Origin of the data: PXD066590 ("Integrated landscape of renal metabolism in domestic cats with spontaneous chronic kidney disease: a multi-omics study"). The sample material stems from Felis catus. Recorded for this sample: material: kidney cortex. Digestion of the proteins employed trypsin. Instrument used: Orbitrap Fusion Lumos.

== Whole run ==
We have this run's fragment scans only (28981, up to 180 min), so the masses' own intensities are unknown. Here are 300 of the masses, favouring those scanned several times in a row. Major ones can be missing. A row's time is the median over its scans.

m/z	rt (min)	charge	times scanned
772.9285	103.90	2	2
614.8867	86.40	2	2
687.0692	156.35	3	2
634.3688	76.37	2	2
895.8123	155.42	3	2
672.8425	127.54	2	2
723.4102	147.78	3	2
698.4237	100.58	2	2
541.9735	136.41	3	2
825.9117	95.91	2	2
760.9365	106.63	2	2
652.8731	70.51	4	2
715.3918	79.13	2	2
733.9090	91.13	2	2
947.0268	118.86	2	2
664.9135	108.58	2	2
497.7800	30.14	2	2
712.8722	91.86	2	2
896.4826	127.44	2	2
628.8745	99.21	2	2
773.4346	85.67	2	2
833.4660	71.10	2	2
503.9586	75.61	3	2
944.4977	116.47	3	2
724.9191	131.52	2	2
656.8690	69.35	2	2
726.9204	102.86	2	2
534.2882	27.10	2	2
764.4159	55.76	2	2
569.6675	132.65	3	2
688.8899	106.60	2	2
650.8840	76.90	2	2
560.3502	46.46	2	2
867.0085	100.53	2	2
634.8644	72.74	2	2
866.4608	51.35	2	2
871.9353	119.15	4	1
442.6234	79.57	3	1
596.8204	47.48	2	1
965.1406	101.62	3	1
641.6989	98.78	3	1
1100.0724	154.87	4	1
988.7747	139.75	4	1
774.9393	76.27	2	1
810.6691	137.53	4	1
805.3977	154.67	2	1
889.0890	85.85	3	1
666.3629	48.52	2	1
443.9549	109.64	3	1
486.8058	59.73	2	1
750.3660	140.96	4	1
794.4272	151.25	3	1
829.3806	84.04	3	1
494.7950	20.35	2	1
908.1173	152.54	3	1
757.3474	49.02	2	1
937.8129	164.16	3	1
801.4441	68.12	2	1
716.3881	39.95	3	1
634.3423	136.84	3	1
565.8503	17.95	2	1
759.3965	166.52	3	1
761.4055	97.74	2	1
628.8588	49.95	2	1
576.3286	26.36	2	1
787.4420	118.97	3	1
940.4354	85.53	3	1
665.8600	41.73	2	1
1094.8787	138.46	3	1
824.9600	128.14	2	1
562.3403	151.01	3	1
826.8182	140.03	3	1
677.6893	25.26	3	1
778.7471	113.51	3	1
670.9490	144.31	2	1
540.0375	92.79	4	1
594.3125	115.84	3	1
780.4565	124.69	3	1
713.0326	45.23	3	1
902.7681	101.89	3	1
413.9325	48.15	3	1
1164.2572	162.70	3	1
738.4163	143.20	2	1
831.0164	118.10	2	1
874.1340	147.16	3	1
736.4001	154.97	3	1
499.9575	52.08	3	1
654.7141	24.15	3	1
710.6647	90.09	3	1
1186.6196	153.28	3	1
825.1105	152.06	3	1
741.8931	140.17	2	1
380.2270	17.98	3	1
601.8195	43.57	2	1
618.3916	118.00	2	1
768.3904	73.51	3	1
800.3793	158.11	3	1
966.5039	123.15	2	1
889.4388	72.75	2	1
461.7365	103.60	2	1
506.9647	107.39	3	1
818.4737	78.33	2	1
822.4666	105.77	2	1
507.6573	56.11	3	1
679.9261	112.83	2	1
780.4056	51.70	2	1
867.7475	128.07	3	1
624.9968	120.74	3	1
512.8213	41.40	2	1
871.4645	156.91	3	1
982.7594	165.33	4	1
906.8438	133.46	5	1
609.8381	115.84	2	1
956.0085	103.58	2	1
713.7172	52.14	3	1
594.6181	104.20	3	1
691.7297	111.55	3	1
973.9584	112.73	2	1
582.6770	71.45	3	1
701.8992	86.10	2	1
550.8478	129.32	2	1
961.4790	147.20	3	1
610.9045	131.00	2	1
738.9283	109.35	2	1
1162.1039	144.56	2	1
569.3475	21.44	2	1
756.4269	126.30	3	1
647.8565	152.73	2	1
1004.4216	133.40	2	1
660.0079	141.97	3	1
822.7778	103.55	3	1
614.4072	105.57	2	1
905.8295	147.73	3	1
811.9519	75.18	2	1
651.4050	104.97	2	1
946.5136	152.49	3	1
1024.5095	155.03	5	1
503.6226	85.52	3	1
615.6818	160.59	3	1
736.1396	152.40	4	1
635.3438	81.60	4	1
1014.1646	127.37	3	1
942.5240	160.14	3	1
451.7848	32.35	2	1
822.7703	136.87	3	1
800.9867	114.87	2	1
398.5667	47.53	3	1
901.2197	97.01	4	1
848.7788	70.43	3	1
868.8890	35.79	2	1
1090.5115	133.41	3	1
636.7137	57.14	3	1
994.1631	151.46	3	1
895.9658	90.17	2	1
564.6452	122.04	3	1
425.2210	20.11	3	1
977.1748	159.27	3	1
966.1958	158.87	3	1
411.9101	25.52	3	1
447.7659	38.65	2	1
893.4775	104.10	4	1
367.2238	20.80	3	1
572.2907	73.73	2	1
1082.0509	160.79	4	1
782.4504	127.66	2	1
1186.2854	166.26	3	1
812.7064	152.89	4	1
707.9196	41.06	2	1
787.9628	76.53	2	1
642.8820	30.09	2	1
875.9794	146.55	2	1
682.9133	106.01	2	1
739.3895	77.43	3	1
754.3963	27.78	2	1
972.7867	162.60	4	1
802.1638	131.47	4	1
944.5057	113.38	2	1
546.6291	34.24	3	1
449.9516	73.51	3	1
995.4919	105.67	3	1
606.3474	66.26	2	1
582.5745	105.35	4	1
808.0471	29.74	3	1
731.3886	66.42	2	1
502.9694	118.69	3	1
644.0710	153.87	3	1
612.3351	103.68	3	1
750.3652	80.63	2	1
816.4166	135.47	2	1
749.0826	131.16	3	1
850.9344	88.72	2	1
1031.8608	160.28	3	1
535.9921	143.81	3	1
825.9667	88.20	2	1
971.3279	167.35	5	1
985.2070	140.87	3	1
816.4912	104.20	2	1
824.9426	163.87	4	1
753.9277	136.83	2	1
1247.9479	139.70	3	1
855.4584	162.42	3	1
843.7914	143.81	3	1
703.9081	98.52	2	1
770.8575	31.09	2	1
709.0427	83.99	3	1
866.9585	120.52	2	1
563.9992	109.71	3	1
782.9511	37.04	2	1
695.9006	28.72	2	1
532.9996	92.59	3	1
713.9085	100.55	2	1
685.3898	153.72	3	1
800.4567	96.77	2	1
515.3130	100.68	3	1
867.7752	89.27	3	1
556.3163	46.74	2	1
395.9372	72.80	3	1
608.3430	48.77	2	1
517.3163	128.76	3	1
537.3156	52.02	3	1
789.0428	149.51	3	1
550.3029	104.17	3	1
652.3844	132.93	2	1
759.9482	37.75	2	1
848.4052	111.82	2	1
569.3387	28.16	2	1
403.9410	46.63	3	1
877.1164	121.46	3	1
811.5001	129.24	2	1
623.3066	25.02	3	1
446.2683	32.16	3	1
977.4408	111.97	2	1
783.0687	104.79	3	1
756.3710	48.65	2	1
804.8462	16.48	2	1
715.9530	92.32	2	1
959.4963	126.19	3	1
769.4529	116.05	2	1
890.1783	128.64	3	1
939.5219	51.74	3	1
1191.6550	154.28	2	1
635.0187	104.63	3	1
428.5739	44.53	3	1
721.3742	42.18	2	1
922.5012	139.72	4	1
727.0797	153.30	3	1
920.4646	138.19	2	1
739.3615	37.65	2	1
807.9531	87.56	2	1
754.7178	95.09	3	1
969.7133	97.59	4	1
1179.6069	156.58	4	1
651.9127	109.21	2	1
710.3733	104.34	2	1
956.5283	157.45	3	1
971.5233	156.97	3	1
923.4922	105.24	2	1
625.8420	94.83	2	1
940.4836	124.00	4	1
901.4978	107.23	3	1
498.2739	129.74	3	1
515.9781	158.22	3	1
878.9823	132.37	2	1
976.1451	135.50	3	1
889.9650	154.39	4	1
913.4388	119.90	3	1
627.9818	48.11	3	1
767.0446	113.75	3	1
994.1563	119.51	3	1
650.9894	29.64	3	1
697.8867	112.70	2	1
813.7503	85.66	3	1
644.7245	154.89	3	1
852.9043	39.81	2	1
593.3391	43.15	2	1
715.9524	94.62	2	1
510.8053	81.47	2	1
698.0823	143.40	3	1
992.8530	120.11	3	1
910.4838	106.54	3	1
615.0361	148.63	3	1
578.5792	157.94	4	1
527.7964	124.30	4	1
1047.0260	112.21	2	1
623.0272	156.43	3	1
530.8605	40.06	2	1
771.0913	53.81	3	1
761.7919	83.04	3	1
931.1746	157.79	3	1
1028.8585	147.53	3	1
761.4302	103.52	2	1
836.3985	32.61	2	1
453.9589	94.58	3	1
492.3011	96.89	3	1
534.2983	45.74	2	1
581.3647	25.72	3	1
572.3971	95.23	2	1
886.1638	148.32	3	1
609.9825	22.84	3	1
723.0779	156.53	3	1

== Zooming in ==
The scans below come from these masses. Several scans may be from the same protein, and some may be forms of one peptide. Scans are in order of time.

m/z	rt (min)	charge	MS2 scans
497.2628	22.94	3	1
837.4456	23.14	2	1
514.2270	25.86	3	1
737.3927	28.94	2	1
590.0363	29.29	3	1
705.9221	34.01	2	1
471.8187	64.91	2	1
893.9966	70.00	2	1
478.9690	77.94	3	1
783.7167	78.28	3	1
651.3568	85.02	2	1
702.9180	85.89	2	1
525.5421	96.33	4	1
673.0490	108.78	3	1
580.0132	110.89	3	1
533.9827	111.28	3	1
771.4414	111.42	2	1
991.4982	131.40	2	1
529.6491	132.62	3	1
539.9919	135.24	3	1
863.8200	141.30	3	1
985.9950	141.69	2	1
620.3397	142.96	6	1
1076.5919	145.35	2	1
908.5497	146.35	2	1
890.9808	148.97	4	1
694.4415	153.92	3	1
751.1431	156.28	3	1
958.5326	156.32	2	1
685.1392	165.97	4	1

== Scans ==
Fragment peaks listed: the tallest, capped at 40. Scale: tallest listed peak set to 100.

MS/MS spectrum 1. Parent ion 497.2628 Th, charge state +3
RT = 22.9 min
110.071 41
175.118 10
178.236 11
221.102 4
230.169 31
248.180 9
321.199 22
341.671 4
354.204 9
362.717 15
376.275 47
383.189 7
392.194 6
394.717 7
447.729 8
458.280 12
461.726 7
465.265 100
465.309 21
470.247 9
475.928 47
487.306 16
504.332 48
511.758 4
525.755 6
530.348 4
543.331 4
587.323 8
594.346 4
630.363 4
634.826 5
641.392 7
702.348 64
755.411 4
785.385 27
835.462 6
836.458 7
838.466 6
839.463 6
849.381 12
Top hit: [TMT6plex]-LDEDM[Oxidation]HQK[TMT6plex] (0.99)
From: Phenazine biosynthesis like protein domain containing (PBLD, A0ABI7ZBV2)
Peak assignments: immonium H 110.07, tag ion 230.17, y3^2+ 321.20, y4-CH4SO^2+ 362.72, y1 376.28, y4^2+ 394.72, b2 458.28, precursor-CH4SO^3+ 475.93, y2-NH3 487.31, y2 504.33, b3 587.32, y3 641.39, b4 702.35, b5-CH4SO 785.39, b5 849.38

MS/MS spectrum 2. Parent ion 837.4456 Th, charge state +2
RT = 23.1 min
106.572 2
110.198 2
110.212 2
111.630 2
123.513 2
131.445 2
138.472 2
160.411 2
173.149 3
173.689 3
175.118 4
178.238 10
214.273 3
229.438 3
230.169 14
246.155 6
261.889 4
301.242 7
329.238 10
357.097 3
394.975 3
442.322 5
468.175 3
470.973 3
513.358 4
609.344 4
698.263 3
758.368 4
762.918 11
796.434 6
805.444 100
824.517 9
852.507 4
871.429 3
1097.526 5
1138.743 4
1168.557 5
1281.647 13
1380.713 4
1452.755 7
Top hit: [TMT6plex]-VLATTHM[Oxidation]QATEAR (0.90)
From: Aminopeptidase N (ANPEP, P79171)
Peak assignments: y1 175.12, tag ion 230.17, y2 246.16, a1 301.24, b1 329.24, b2 442.32, b3 513.36, precursor-CH4SO^2+ 805.44, a6 824.52, b6 852.51, y10-CH4SO 1097.53, y12-CH4SO 1281.65

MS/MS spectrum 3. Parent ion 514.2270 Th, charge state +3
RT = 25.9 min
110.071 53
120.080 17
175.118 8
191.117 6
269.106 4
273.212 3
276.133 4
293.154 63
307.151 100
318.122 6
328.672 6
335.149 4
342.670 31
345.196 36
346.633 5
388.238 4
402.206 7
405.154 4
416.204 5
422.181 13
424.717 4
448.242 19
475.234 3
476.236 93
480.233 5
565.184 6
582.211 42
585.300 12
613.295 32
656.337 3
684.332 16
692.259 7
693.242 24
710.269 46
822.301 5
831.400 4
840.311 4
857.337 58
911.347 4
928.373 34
Top hit: [TMT6plex]-DMHAFQC[Carbamidomethyl]SC[Carbamidomethyl]R (0.99)
From: Phenazine biosynthesis like protein domain containing (PBLD, A0ABI7ZBV2)
Peak assignments: immonium H 110.07, immonium F 120.08, y1 175.12, internal-MH 269.11, internal-FQ 276.13, b3^2+ 307.15, y2-NH3 318.12, y2 335.15, b4^2+ 342.67, b1 345.20, y5-H2O^2+ 346.63, y3-NH3 405.15, b5^2+ 416.20, y3 422.18, a2 448.24, b2 476.24, b6^2+ 480.23, y4-NH3 565.18, y4 582.21, a3 585.30, b3 613.30, a4 656.34, b4 684.33, y5-H2O 692.26, y5-NH3 693.24, y5 710.27, b5 831.40, y6-NH3 840.31, y6 857.34, y7-NH3 911.35, y7 928.37

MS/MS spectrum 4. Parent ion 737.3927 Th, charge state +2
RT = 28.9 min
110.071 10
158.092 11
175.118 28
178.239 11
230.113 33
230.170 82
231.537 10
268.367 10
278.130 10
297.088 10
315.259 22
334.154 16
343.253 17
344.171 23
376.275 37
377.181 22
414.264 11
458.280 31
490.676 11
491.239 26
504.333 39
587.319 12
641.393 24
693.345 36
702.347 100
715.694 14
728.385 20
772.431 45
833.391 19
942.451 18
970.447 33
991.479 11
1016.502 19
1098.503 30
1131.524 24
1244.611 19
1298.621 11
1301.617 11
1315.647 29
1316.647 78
Compared with scan 1, this peptide measures about 16.00 Da lighter. Recurring here: scan 1's b2, b3, b4, y1, y2 and y3. Moved by the same mass: that scan's b5 to 833.39.
Top hit: [TMT6plex]-LDEDMHQK[TMT6plex] (0.99)
From: Phenazine biosynthesis like protein domain containing (PBLD, A0ABI7ZBV2)
Peak assignments: immonium H 110.07, tag ion 230.17, a1 315.26, b1 343.25, y1 376.28, b2 458.28, y2 504.33, b3 587.32, y3 641.39, b4 702.35, precursor-H2O^2+ 728.39, y4 772.43, b5 833.39, a6 942.45, b6 970.45, y6 1016.50, b7 1098.50, y7 1131.52

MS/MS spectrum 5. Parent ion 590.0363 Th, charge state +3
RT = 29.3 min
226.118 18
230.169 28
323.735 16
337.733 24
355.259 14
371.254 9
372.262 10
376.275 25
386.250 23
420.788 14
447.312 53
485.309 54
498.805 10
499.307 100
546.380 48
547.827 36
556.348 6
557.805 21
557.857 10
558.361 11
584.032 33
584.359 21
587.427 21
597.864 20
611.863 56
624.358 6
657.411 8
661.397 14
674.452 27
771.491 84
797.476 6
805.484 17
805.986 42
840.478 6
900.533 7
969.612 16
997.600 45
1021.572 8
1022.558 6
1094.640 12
Top hit: [TMT6plex]-K[TMT6plex]SPPEPQVAK[TMT6plex] (0.99)
From: NADH-cytochrome b5 reductase (CYB5R1, A0ABI7XJ57)
Peak assignments: internal-PQ 226.12, tag ion 230.17, b2^2+ 337.73, y1 376.28, y5^2+ 386.25, y2 447.31, b5^2+ 499.31, y3 546.38, precursor-H2O^3+ 584.03, precursor-NH3^3+ 584.36, b1 587.43, b7^2+ 611.86, y4-NH3 657.41, b8^2+ 661.40, b2 674.45, y5 771.49, y6 900.53, a5 969.61, b5 997.60

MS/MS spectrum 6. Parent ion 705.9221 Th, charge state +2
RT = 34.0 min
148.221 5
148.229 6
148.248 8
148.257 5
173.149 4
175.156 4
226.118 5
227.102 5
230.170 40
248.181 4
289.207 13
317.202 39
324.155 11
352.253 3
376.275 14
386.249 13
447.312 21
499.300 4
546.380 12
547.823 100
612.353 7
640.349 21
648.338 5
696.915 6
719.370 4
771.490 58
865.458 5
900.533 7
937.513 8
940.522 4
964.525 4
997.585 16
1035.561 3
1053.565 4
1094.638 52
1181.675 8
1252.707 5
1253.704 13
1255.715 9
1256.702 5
Relative to scan 5, this peptide measures about 357.26 Da lighter. The peaks in common include scan 5's y1, y2, y3, y5, y5^2+ and y6. Shifted by that mass: scan 5's b2 to 317.20 (b1 here), b5 to 640.35 (b4 here).
Top hit: [TMT6plex]-SPPEPQVAK[TMT6plex] (0.99)
From: NADH-cytochrome b5 reductase (CYB5R1, A0ABI7XJ57)
Peak assignments: internal-PQ 226.12, internal-PE 227.10, tag ion 230.17, a1 289.21, b1 317.20, internal-PPE 324.16, y1 376.28, y5^2+ 386.25, y2 447.31, y7^2+ 499.30, y3 546.38, y8^2+ 547.82, a4 612.35, b4 640.35, internal-PPEPQV 648.34, precursor-H2O^2+ 696.92, y5 771.49, b6 865.46, y6 900.53, b7 964.53, y7 997.59, b8 1035.56, y8 1094.64

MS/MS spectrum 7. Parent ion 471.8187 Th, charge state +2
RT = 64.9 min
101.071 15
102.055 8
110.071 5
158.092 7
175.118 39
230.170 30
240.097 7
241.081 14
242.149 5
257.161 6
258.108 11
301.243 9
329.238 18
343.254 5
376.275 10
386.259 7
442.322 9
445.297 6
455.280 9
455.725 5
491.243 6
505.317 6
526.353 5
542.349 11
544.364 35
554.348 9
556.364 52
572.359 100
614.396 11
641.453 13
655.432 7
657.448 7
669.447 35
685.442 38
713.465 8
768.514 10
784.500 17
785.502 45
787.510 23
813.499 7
Top hit: [TMT6plex]-VLGGLVR (0.95)
From: Uncharacterized protein (POP5, A0ABI7YJ69)
Peak assignments: y1-NH3 158.09, y1 175.12, tag ion 230.17, y2-NH3 257.16, a1 301.24, b1 329.24, b2 442.32, b4 556.36, y6 614.40, a5 641.45, b5 669.45, b6 768.51

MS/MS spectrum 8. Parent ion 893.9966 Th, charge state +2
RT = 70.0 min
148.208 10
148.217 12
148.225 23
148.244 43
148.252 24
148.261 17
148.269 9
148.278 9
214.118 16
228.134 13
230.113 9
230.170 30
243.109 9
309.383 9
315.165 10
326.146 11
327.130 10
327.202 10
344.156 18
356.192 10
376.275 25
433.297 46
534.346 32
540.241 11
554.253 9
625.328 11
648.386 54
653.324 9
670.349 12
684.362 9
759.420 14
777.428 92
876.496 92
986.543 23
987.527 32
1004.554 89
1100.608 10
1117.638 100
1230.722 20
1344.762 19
Top hit: VNTQNLLQVENTGK[TMT6plex] (0.99)
From: Phenazine biosynthesis like protein domain containing (PBLD, A0ABI7ZBV2)
Peak assignments: b2 214.12, internal-NL 228.13, internal-TQ 230.11, tag ion 230.17, internal-QN 243.11, b3 315.17, internal-NTQ-H2O 326.15, internal-NTQ 344.16, internal-QNL 356.19, y1 376.28, y2 433.30, y3 534.35, b5-NH3 540.24, y4 648.39, b6-NH3 653.32, b6 670.35, y5-H2O 759.42, y5 777.43, y6 876.50, y7-H2O 986.54, y7-NH3 987.53, y7 1004.55, y8-NH3 1100.61, y8 1117.64, y9 1230.72, y10 1344.76

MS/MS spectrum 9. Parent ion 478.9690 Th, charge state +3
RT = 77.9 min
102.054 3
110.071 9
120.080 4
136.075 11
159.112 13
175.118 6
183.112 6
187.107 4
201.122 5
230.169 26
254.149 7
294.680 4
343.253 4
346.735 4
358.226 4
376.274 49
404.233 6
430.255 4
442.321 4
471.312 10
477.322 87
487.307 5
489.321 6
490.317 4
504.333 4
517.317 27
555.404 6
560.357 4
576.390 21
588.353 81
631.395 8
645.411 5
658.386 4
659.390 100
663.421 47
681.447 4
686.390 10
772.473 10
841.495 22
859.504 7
Top hit: [TMT6plex]-SSIAAISVTK[TMT6plex] (0.99)
From: AIG1-type G domain-containing protein (A0ABI8AAE0)
Peak assignments: internal-SV-CO 159.11, internal-SI-H2O 183.11, internal-SV 187.11, internal-SI 201.12, tag ion 230.17, y1 376.27, b2 404.23, y2 477.32, a3 489.32, b3 517.32, a4 560.36, y3 576.39, b4 588.35, a5 631.40, y4-H2O 645.41, b5 659.39, y4 663.42, b6 772.47, b7-H2O 841.50, b7 859.50

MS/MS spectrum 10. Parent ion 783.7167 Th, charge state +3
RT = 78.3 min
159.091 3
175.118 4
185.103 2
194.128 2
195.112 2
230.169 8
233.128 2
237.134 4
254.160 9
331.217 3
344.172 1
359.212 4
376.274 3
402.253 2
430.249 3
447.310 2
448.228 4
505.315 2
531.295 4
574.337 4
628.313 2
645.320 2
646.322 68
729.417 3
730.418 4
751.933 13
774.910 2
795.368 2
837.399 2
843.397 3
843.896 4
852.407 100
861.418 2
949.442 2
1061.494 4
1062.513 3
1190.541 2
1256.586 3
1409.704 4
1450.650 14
Top hit: [TMT6plex]-EATDPRPYEAENAVESWR (0.99)
From: F-actin-capping protein subunit alpha-2 (CAPZA2, A0M8S9)
Peak assignments: immonium W 159.09, y1 175.12, tag ion 230.17, internal-PR 254.16, a1 331.22, y2-NH3 344.17, b1 359.21, a2 402.25, b2 430.25, y3 448.23, b3 531.30, b4-H2O 628.31, b4 646.32, y13-NH3^2+ 795.37, b13^2+ 837.40, y14-NH3^2+ 843.90, y14^2+ 852.41, y7 861.42, y9 1061.49, y10 1190.54, y12 1450.65

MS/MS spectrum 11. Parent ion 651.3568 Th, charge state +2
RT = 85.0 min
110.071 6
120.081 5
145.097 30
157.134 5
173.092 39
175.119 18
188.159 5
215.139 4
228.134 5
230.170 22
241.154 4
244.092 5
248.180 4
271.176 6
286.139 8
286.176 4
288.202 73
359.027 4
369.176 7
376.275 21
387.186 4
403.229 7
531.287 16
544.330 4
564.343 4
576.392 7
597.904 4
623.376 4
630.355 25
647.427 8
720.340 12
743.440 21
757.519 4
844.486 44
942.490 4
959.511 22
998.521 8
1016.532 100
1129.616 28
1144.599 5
Top hit: TAIGDTLVQDIR (0.99)
From: Phenazine biosynthesis like protein domain containing (PBLD, A0ABI7ZBV2)
Peak assignments: a2 145.10, b2 173.09, y1 175.12, internal-TL 215.14, internal-VQ 228.13, internal-QD 244.09, y2-NH3 271.18, internal-IGD 286.14, b3 286.18, y2 288.20, internal-IGDT 387.19, y3 403.23, y4 531.29, y5 630.36, y6 743.44, y7 844.49, y8-NH3 942.49, y8 959.51, y9-H2O 998.52, y9 1016.53, y10 1129.62

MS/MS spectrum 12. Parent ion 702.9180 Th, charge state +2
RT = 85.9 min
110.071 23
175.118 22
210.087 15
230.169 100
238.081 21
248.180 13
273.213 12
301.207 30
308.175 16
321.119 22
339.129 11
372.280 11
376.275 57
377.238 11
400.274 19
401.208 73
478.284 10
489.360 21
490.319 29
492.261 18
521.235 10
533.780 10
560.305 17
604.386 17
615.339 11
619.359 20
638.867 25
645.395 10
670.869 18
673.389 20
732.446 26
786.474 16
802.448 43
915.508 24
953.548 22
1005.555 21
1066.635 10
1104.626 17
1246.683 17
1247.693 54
Top hit: [TMT6plex]-AVC[Carbamidomethyl]LLENK[TMT6plex] (0.99)
From: Phenazine biosynthesis like protein domain containing (PBLD, A0ABI7ZBV2)
Peak assignments: tag ion 230.17, a1 273.21, b1 301.21, a2 372.28, y1 376.28, b2 400.27, y2 490.32, b3 560.31, y3 619.36, a4 645.40, b4 673.39, y4 732.45, b5 786.47, b6 915.51, y6 1005.56, y7 1104.63

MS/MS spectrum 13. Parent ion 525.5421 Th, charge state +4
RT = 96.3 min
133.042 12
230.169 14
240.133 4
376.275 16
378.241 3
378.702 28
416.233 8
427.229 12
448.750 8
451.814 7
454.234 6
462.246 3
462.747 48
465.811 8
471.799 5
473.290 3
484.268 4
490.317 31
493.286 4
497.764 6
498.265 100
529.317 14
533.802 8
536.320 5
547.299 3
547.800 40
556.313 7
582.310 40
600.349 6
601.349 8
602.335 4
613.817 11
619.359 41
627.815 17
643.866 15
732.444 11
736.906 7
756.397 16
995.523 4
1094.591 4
Against scan 12, the neutral mass is about 694.32 Da heavier. The peaks in common include that scan's y1, y2, y3 and y4. Shifted by that mass: that scan's b1 to 995.52 (b8 here), b2 to 1094.59 (b9 here).
Top hit: [TMT6plex]-AFHGNPAAVC[Carbamidomethyl]LLENK[TMT6plex] (0.99)
From: Phenazine biosynthesis like protein domain containing (PBLD, A0ABI7ZBV2)
Peak assignments: immonium C(cam) 133.04, tag ion 230.17, internal-PAA 240.13, y1 376.28, b5^2+ 378.70, b6^2+ 427.23, b7-NH3^2+ 454.23, b7^2+ 462.75, y2-NH3 473.29, y2 490.32, b8^2+ 498.27, b9^2+ 547.80, y3-H2O 601.35, y3-NH3 602.34, y3 619.36, b10^2+ 627.82, y4 732.44, b5 756.40, b8 995.52, b9 1094.59

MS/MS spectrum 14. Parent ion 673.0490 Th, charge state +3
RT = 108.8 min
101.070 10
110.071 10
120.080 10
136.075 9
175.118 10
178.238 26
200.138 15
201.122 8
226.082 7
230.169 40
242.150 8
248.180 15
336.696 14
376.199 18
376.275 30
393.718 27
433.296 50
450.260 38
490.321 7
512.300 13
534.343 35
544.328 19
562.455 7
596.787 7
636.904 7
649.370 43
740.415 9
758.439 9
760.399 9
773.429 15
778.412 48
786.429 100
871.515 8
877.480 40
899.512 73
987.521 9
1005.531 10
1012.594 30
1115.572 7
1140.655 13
Against scan 8, this peptide measures about 230.15 Da heavier. Shared peaks include that scan's y1, y2 and y3.
Top hit: [TMT6plex]-VNTQNLLQVEN[Deamidated]TGK[TMT6plex] (0.99)
From: Phenazine biosynthesis like protein domain containing (PBLD, A0ABI7ZBV2)
Peak assignments: immonium Q 101.07, tag ion 230.17, internal-LQ 242.15, y1 376.28, y2 433.30, y3 534.34, b3 544.33, y4 649.37, a5 758.44, y5-H2O 760.40, y5 778.41, b5 786.43, a6 871.52, y6 877.48, b6 899.51, y7-H2O 987.52, y7 1005.53, b7 1012.59, b8 1140.66

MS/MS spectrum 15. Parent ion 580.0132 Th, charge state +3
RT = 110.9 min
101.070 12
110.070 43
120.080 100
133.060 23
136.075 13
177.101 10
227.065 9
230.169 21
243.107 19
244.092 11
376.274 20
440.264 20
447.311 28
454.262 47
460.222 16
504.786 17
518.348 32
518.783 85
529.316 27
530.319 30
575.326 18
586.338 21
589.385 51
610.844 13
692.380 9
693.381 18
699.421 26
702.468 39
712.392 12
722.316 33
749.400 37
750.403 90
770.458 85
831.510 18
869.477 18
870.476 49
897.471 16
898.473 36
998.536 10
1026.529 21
Top hit: [TMT6plex]-VQELAHELAAAK[TMT6plex] (0.99)
From: Peroxisomal membrane protein PEX14 (PEX14, A0ABI8A219)
Peak assignments: immonium Q 101.07, immonium H 110.07, tag ion 230.17, y1 376.27, b2-NH3 440.26, y2 447.31, b6^2+ 454.26, y3 518.35, b7^2+ 518.78, b8^2+ 575.33, b3 586.34, y4 589.39, b9^2+ 610.84, b4 699.42, y5 702.47, b5 770.46, y6 831.51

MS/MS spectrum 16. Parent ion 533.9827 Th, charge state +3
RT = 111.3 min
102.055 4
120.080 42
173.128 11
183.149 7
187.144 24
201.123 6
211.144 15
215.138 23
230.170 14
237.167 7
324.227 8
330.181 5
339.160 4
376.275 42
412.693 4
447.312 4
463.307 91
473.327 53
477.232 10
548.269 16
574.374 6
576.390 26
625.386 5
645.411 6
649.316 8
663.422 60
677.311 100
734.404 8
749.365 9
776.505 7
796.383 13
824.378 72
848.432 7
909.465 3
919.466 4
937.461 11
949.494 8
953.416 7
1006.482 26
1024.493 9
Top hit: TIIPLISQC[Carbamidomethyl]TPK[TMT6plex] (0.99)
From: Malate dehydrogenase, mitochondrial (MDH2, K0J107)
Peak assignments: a2 187.14, b2 215.14, tag ion 230.17, y2^2+ 237.17, internal-IIP 324.23, y1 376.28, y2 473.33, y3 574.37, y4 734.40, y6 949.49

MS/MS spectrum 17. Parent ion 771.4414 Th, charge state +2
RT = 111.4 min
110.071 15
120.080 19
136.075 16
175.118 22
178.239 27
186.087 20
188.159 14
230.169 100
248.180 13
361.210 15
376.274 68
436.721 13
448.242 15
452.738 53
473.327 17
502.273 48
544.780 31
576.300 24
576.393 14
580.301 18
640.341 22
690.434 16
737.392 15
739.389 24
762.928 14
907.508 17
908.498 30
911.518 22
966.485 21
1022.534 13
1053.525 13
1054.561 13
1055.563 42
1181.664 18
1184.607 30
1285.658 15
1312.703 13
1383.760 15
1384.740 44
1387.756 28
Top hit: [TMT6plex]-MSQYLNSLK[TMT6plex] (0.99)
From: NADH-cytochrome b5 reductase (CYB5R1, A0ABI7XJ57)
Peak assignments: immonium Y 136.08, tag ion 230.17, b1 361.21, y1 376.27, b2 448.24, b3 576.30, y3 576.39, y4 690.43, precursor-NH3^2+ 762.93, b6 966.49, b7 1053.53, y8 1181.66

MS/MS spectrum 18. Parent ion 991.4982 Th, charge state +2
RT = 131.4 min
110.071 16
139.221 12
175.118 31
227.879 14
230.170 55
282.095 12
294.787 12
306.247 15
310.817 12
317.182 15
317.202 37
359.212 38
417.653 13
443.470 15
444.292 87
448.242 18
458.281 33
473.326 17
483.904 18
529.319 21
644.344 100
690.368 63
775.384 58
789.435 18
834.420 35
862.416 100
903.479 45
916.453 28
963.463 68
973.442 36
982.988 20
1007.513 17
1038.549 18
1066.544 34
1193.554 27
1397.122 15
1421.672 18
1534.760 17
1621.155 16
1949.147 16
Top hit: [TMT6plex]-SMLEVNYPMEN[Deamidated]GIVR (0.98)
From: Actin-related protein 2 (CORO2B, A0ABI7XAD3)
Peak assignments: y1 175.12, tag ion 230.17, b1 317.20, y4 444.29, b2 448.24, b4 690.37, b5 789.44, b6 903.48, y8 916.45, precursor-NH3^2+ 982.99, a7 1038.55, b7 1066.54, y10 1193.55, y12 1421.67, y13 1534.76

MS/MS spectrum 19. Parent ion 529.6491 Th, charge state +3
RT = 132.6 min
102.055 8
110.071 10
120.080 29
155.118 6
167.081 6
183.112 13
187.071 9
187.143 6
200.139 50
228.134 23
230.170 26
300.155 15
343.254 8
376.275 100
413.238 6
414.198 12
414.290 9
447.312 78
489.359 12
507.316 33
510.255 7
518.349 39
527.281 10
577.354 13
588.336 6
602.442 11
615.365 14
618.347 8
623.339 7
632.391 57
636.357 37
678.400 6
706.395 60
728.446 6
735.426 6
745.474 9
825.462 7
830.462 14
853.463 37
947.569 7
Top hit: NLGELITTLNAAK[TMT6plex] (0.99)
From: Triosephosphate isomerase (USP5, A0ABI7XRR2)
Peak assignments: immonium E 102.06, internal-GE 187.07, a2 200.14, b2 228.13, tag ion 230.17, internal-LGE 300.16, y1 376.28, internal-LGEL 413.24, b4 414.20, y2 447.31, b5-NH3 510.26, y3 518.35, b5 527.28, y4-NH3 615.37, b6-NH3 623.34, y4 632.39, y5-NH3 728.45, y5 745.47, y7 947.57

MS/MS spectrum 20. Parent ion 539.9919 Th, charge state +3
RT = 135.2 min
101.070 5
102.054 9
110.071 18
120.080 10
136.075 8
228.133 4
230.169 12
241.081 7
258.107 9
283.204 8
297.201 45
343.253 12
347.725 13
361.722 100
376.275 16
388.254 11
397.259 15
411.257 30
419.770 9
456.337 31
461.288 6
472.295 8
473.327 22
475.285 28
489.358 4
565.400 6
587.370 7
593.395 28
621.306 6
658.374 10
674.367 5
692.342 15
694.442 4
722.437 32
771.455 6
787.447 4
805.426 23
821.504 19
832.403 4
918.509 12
Top hit: [TMT6plex]-EFDALLINPK[TMT6plex] (0.99)
From: Guanine deaminase (GDA, A0ABI7ZYE6)
Peak assignments: immonium E 102.05, immonium F 120.08, tag ion 230.17, y1 376.28, y2 473.33, y3 587.37, b3 621.31, b4 692.34, b5 805.43, b6 918.51

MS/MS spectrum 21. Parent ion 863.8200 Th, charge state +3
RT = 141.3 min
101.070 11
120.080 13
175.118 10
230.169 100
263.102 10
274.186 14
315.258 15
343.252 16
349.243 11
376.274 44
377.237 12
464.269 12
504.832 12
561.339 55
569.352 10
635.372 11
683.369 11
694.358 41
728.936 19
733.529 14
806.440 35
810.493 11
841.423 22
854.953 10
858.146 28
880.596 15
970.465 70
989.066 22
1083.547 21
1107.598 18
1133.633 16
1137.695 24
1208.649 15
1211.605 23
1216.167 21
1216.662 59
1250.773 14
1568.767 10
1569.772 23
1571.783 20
Top hit: [TMT6plex]-FSTEFELQQLEQFK[TMT6plex]K[TMT6plex] (0.99)
From: Aminopeptidase N (ANPEP, P79171)
Peak assignments: immonium Q 101.07, immonium F 120.08, tag ion 230.17, a1 349.24, y1 376.27, b1 377.24, b2 464.27, y4^2+ 504.83, y5^2+ 569.35, b4 694.36, y2 733.53, y9^2+ 810.49, b5 841.42, precursor-NH3^3+ 858.15, y3 880.60, b6 970.47, b7 1083.55, b14^2+ 1107.60, y5 1137.70, b8 1211.61, y6 1250.77

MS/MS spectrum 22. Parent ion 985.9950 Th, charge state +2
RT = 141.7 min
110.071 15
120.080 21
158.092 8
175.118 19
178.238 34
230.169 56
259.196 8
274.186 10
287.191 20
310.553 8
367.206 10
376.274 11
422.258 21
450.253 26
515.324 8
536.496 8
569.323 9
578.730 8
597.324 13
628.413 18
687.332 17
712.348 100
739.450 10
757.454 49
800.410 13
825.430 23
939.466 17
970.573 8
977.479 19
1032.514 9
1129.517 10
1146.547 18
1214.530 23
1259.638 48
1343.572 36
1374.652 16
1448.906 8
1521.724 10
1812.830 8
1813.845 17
Top hit: [TMT6plex]-GYFDINC[Carbamidomethyl]DEILQVR (0.99)
From: Cathelicidin antimicrobial peptide C-terminal domain-containing protein (CAMP, A0ABI8AQL2)
Peak assignments: immonium F 120.08, y1-NH3 158.09, y1 175.12, tag ion 230.17, a1 259.20, y2 274.19, b1 287.19, a2 422.26, b2 450.25, y4 515.32, a3 569.32, b3 597.32, y5 628.41, b4 712.35, y6-H2O 739.45, y6 757.45, b5 825.43, b6 939.47, precursor-NH3^2+ 977.48, y8 1032.51, y9-NH3 1129.52, y9 1146.55, b8 1214.53, y10 1259.64, b9 1343.57, y11 1374.65, y12 1521.72

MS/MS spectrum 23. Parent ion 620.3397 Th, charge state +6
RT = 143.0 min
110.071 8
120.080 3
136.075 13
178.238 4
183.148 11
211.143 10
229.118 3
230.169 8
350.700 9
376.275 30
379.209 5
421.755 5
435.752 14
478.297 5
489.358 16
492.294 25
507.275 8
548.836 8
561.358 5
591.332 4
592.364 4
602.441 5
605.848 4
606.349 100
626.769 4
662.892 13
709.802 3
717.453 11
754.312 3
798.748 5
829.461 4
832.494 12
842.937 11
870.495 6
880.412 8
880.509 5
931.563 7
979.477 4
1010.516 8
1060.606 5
Top hit: [TMT6plex]-RAQDGIILDLPLYPTHPQDFHEVDDLIK[TMT6plex] (0.99)
From: Phenazine biosynthesis like protein domain containing (PBLD, A0ABI7ZBV2)
Peak assignments: immonium H 110.07, immonium F 120.08, immonium Y 136.08, internal-LP-CO 183.15, internal-LP 211.14, internal-LD 229.12, tag ion 230.17, b4^2+ 350.70, y1 376.28, b5^2+ 379.21, b6^2+ 435.75, y2 489.36, b7^2+ 492.29, b8^2+ 548.84, y3 602.44, b9^2+ 606.35, b10^2+ 662.89, internal-PQDFHE 754.31, y5 832.49, y12^2+ 842.94, b6 870.50, y6 931.56, y15^2+ 1010.52, y7 1060.61
Looks chimeric with: [TMT6plex]-FIAVGYVDDTQFVR [z=3] - b3 561.36, y7 880.41, b6 880.51, y8 979.48

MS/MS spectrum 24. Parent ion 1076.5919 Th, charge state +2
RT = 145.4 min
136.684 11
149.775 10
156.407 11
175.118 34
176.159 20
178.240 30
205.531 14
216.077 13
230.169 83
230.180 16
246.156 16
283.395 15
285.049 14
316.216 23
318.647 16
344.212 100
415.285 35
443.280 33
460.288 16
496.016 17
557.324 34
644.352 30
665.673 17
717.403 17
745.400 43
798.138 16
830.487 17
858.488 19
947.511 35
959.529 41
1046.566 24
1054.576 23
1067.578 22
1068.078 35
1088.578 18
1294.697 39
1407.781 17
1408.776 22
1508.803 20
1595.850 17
Top hit: [TMT6plex]-NVNSTLTFVTLSGELTAR (0.99)
From: Phenazine biosynthesis like protein domain containing (PBLD, A0ABI7ZBV2)
Peak assignments: y1 175.12, tag ion 230.17, y2 246.16, a1 316.22, b1 344.21, a2 415.29, b2 443.28, y4 460.29, b3 557.32, b4 644.35, a5 717.40, b5 745.40, a6 830.49, b6 858.49, y9 947.51, b7 959.53, y10 1046.57, precursor-H2O^2+ 1067.58, precursor-NH3^2+ 1068.08, b8-H2O 1088.58, y12 1294.70, y13 1407.78, y13 isotope 1408.78, y15 1595.85

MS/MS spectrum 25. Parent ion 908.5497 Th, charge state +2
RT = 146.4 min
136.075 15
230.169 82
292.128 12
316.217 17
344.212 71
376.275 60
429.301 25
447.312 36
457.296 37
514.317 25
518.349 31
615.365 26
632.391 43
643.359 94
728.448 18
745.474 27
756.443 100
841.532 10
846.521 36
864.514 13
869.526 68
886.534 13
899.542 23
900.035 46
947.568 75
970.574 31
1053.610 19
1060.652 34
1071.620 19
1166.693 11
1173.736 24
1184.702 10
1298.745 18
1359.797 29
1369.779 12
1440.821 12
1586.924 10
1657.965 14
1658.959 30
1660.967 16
Relative to scan 19, this peptide measures about 229.16 Da heavier. The peaks in common include that scan's y1, y2, y3, y4, y5 and y7. Moved by the same mass: that scan's b2 to 457.30, b4 to 643.36, b5 to 756.44.
Top hit: [TMT6plex]-NLGELITTLNAAK[TMT6plex] (0.99)
From: Triosephosphate isomerase (USP5, A0ABI7XRR2)
Peak assignments: tag ion 230.17, a1 316.22, b1 344.21, y1 376.28, a2 429.30, y2 447.31, b2 457.30, b3 514.32, y3 518.35, y4-NH3 615.37, y4 632.39, b4 643.36, y5-NH3 728.45, y5 745.47, b5 756.44, a6 841.53, y6 846.52, b6 869.53, precursor-H2O^2+ 899.54, precursor-NH3^2+ 900.04, y7 947.57, b7 970.57, b8-H2O 1053.61, y8 1060.65, b8 1071.62, b9-H2O 1166.69, y9 1173.74, b9 1184.70, b10 1298.75, y11 1359.80, b11 1369.78, b12 1440.82

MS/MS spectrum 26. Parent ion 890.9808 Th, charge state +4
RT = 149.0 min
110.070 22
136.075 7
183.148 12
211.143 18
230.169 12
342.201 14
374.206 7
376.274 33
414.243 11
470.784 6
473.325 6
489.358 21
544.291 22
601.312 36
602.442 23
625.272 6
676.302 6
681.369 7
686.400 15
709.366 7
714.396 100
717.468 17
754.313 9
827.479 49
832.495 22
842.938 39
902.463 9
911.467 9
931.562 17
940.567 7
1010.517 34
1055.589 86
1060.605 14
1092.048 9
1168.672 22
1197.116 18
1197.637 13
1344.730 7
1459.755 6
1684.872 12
Relative to scan 23, this peptide measures about 156.10 Da lighter. Shared peaks include scan 23's y1, y2, y3, y5, y6, y7, y12^2+ and y15^2+. Shifted by that mass: that scan's b6 to 714.40 (b5 here).
Top hit: [TMT6plex]-AQDGIILDLPLYPTHPQDFHEVDDLIK[TMT6plex] (0.99)
From: Phenazine biosynthesis like protein domain containing (PBLD, A0ABI7ZBV2)
Peak assignments: immonium H 110.07, immonium Y 136.08, internal-LP-CO 183.15, internal-LP 211.14, tag ion 230.17, internal-ILD 342.20, internal-PLY 374.21, y1 376.27, y2 489.36, b3 544.29, b4 601.31, y3 602.44, internal-PQDFH 625.27, internal-PTHPQD 676.30, a5 686.40, internal-PLYPTH 709.37, b5 714.40, y4 717.47, internal-PQDFHE 754.31, b6 827.48, y5 832.50, y12^2+ 842.94, y13-H2O^2+ 902.46, y13^2+ 911.47, y6 931.56, b7 940.57, y15^2+ 1010.52, b8 1055.59, y7 1060.61, y16^2+ 1092.05, b9 1168.67, y18^2+ 1197.12, y9 1344.73, y10 1459.76, y12 1684.87

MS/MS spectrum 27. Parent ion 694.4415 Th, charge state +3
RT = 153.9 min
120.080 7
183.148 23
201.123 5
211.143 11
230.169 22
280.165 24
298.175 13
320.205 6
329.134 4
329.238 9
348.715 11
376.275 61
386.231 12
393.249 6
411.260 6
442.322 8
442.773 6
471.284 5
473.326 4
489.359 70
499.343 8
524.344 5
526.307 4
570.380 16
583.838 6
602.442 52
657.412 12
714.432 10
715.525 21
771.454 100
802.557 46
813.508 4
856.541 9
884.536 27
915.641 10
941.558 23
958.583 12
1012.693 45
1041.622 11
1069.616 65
Top hit: [TMT6plex]-VLGASGGIGQPLSLLLK[TMT6plex] (0.99)
From: Malate dehydrogenase, mitochondrial (MDH2, K0J107)
Peak assignments: internal-PL-CO 183.15, internal-LS 201.12, internal-PL 211.14, tag ion 230.17, internal-PLS-H2O 280.17, internal-PLS 298.18, b1 329.24, y1 376.28, internal-PLSL 411.26, b2 442.32, y2 489.36, b3 499.34, internal-PLSLL 524.34, b4 570.38, y3 602.44, b5 657.41, b6 714.43, y4 715.53, b7 771.45, y5 802.56, a8 856.54, b8 884.54, y6 915.64, b9 941.56, y7 1012.69, a10 1041.62, b10 1069.62

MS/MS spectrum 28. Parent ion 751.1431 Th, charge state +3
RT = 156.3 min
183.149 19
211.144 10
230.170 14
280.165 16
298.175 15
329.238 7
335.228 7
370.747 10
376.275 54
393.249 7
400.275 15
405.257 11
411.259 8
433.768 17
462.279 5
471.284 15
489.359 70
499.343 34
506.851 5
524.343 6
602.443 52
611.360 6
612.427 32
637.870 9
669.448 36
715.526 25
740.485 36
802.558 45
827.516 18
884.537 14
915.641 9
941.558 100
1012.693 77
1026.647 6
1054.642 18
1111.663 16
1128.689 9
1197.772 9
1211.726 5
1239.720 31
Against scan 27, this peptide measures about 170.10 Da heavier. The peaks in common include scan 27's b1, y1, y2, y3, y4, y5, y6 and y7. Shifted by that mass: that scan's b2 to 612.43 (b4 here), b3 to 669.45 (b5 here), b4 to 740.49 (b6 here), b5 to 827.52 (b7 here), b6 to 884.54 (b8 here).
Top hit: [TMT6plex]-VAVLGASGGIGQPLSLLLK[TMT6plex] (0.99)
From: Malate dehydrogenase, mitochondrial (MDH2, K0J107)
Peak assignments: internal-PL-CO 183.15, internal-PL 211.14, tag ion 230.17, internal-PLS-H2O 280.17, internal-PLS 298.18, b1 329.24, y1 376.28, b2 400.28, internal-PLSL 411.26, y2 489.36, b3 499.34, y7^2+ 506.85, internal-PLSLL 524.34, y3 602.44, b4 612.43, b5 669.45, y4 715.53, b6 740.49, y5 802.56, b7 827.52, b8 884.54, y6 915.64, b9 941.56, y7 1012.69, a10 1026.65, b10 1054.64, b11 1111.66, y9 1197.77, a12 1211.73, b12 1239.72

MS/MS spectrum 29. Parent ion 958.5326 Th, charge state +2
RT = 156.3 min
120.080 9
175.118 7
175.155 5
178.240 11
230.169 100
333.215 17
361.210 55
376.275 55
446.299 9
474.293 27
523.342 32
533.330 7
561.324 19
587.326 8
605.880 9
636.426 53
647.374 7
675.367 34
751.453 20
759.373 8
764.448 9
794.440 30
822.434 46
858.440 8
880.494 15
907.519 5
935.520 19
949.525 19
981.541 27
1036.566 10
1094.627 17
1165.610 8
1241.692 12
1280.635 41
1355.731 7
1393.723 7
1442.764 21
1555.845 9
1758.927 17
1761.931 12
Top hit: [TMT6plex]-MLSNFLTEDLFK[TMT6plex] (0.99)
From: Aminopeptidase N (ANPEP, P79171)
Peak assignments: immonium F 120.08, tag ion 230.17, a1 333.22, b1 361.21, y1 376.28, a2 446.30, b2 474.29, y2 523.34, a3 533.33, b3 561.32, y3 636.43, a4 647.37, b4 675.37, y4 751.45, a5 794.44, b5 822.43, y5 880.49, a6 907.52, b6 935.52, precursor-H2O^2+ 949.53, y6 981.54, b7 1036.57, y7 1094.63, b8 1165.61, y8 1241.69, b9 1280.64, y9 1355.73, b10 1393.72, y10 1442.76, y11 1555.85

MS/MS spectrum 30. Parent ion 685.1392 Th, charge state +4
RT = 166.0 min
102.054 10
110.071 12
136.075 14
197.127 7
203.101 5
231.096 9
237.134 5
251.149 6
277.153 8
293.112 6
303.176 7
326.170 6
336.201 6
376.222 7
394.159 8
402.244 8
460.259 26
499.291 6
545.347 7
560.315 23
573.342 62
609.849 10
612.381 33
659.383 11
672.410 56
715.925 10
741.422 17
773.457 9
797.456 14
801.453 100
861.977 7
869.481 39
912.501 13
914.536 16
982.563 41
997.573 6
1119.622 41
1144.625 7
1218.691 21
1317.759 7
Top hit: [TMT6plex]-TELVELTEYLVVHLQEPLVAGR (0.99)
From: Aminopeptidase N (ANPEP, P79171)
Peak assignments: immonium E 102.05, immonium H 110.07, immonium Y 136.08, internal-TE-CO 203.10, internal-TE 231.10, internal-VH 237.13, internal-HL 251.15, internal-YL 277.15, internal-EY 293.11, y3 303.18, internal-VVH 336.20, internal-YLV 376.22, internal-TEY 394.16, y4 402.24, b2 460.26, a3 545.35, y10^2+ 560.32, b3 573.34, y11^2+ 609.85, y6 612.38, y12^2+ 659.38, b4 672.41, y13^2+ 715.93, y7 741.42, a5 773.46, y14^2+ 797.46, b5 801.45, y15^2+ 861.98, y8 869.48, y16^2+ 912.50, b6 914.54, y9 982.56, b7-H2O 997.57, y10 1119.62, b8 1144.63, y11 1218.69, y12 1317.76

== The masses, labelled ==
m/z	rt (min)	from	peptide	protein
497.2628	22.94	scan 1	[TMT6plex]-LDEDM[Oxidation]HQK[TMT6plex]	PBLD
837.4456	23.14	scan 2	[TMT6plex]-VLATTHM[Oxidation]QATEAR	ANPEP
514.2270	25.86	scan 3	[TMT6plex]-DMHAFQC[Carbamidomethyl]SC[Carbamidomethyl]R	PBLD
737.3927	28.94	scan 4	[TMT6plex]-LDEDMHQK[TMT6plex]	PBLD
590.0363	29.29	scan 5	[TMT6plex]-K[TMT6plex]SPPEPQVAK[TMT6plex]	CYB5R1
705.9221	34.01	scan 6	[TMT6plex]-SPPEPQVAK[TMT6plex]	CYB5R1
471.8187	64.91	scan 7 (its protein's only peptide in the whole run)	[TMT6plex]-VLGGLVR	POP5 (rests on one peptide)
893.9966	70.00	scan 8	VNTQNLLQVENTGK[TMT6plex]	PBLD
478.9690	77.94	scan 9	[TMT6plex]-SSIAAISVTK[TMT6plex]	AIG1-type G domain-containing protein (A0ABI8AAE0)
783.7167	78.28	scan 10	[TMT6plex]-EATDPRPYEAENAVESWR	CAPZA2
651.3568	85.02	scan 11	TAIGDTLVQDIR	PBLD
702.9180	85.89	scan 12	[TMT6plex]-AVC[Carbamidomethyl]LLENK[TMT6plex]	PBLD
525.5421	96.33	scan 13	[TMT6plex]-AFHGNPAAVC[Carbamidomethyl]LLENK[TMT6plex]	PBLD
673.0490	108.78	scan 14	[TMT6plex]-VNTQNLLQVEN[Deamidated]TGK[TMT6plex]	PBLD
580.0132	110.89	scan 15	[TMT6plex]-VQELAHELAAAK[TMT6plex]	PEX14
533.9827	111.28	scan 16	TIIPLISQC[Carbamidomethyl]TPK[TMT6plex]	MDH2
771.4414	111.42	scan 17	[TMT6plex]-MSQYLNSLK[TMT6plex]	CYB5R1
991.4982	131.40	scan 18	[TMT6plex]-SMLEVNYPMEN[Deamidated]GIVR	CORO2B
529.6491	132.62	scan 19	NLGELITTLNAAK[TMT6plex]	USP5
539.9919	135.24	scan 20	[TMT6plex]-EFDALLINPK[TMT6plex]	GDA
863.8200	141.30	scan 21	[TMT6plex]-FSTEFELQQLEQFK[TMT6plex]K[TMT6plex]	ANPEP
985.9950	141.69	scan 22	[TMT6plex]-GYFDINC[Carbamidomethyl]DEILQVR	CAMP
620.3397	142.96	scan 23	[TMT6plex]-RAQDGIILDLPLYPTHPQDFHEVDDLIK[TMT6plex]	PBLD
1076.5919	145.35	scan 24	[TMT6plex]-NVNSTLTFVTLSGELTAR	PBLD
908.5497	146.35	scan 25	[TMT6plex]-NLGELITTLNAAK[TMT6plex]	USP5
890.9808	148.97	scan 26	[TMT6plex]-AQDGIILDLPLYPTHPQDFHEVDDLIK[TMT6plex]	PBLD
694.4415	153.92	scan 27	[TMT6plex]-VLGASGGIGQPLSLLLK[TMT6plex]	MDH2
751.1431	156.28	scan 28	[TMT6plex]-VAVLGASGGIGQPLSLLLK[TMT6plex]	MDH2
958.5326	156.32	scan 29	[TMT6plex]-MLSNFLTEDLFK[TMT6plex]	ANPEP
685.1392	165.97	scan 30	[TMT6plex]-TELVELTEYLVVHLQEPLVAGR	ANPEP

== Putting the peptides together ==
- Scans 1, 3, 4, 8, 11, 12, 13, 14, 23, 24 and 26: 9 peptides of Phenazine biosynthesis like protein domain containing (PBLD, A0ABI7ZBV2). These scans cover residues 15-37, 96-153, 179-192 and 249-258 of its 288 residues.
- Scans 2, 21, 29 and 30: 4 peptides of Aminopeptidase N (ANPEP, P79171). These scans cover residues 152-173, 205-217, 485-496 and 910-924 of its 967 residues.
- Scans 5, 6 and 17: 3 peptides of NADH-cytochrome b5 reductase (CYB5R1, A0ABI7XJ57). These scans cover residues 131-139 and 168-177 of its 305 residues.
- Scans 16, 27 and 28: 3 peptides of Malate dehydrogenase, mitochondrial (MDH2, K0J107). These scans cover residues 27-45 and 204-215 of its 338 residues.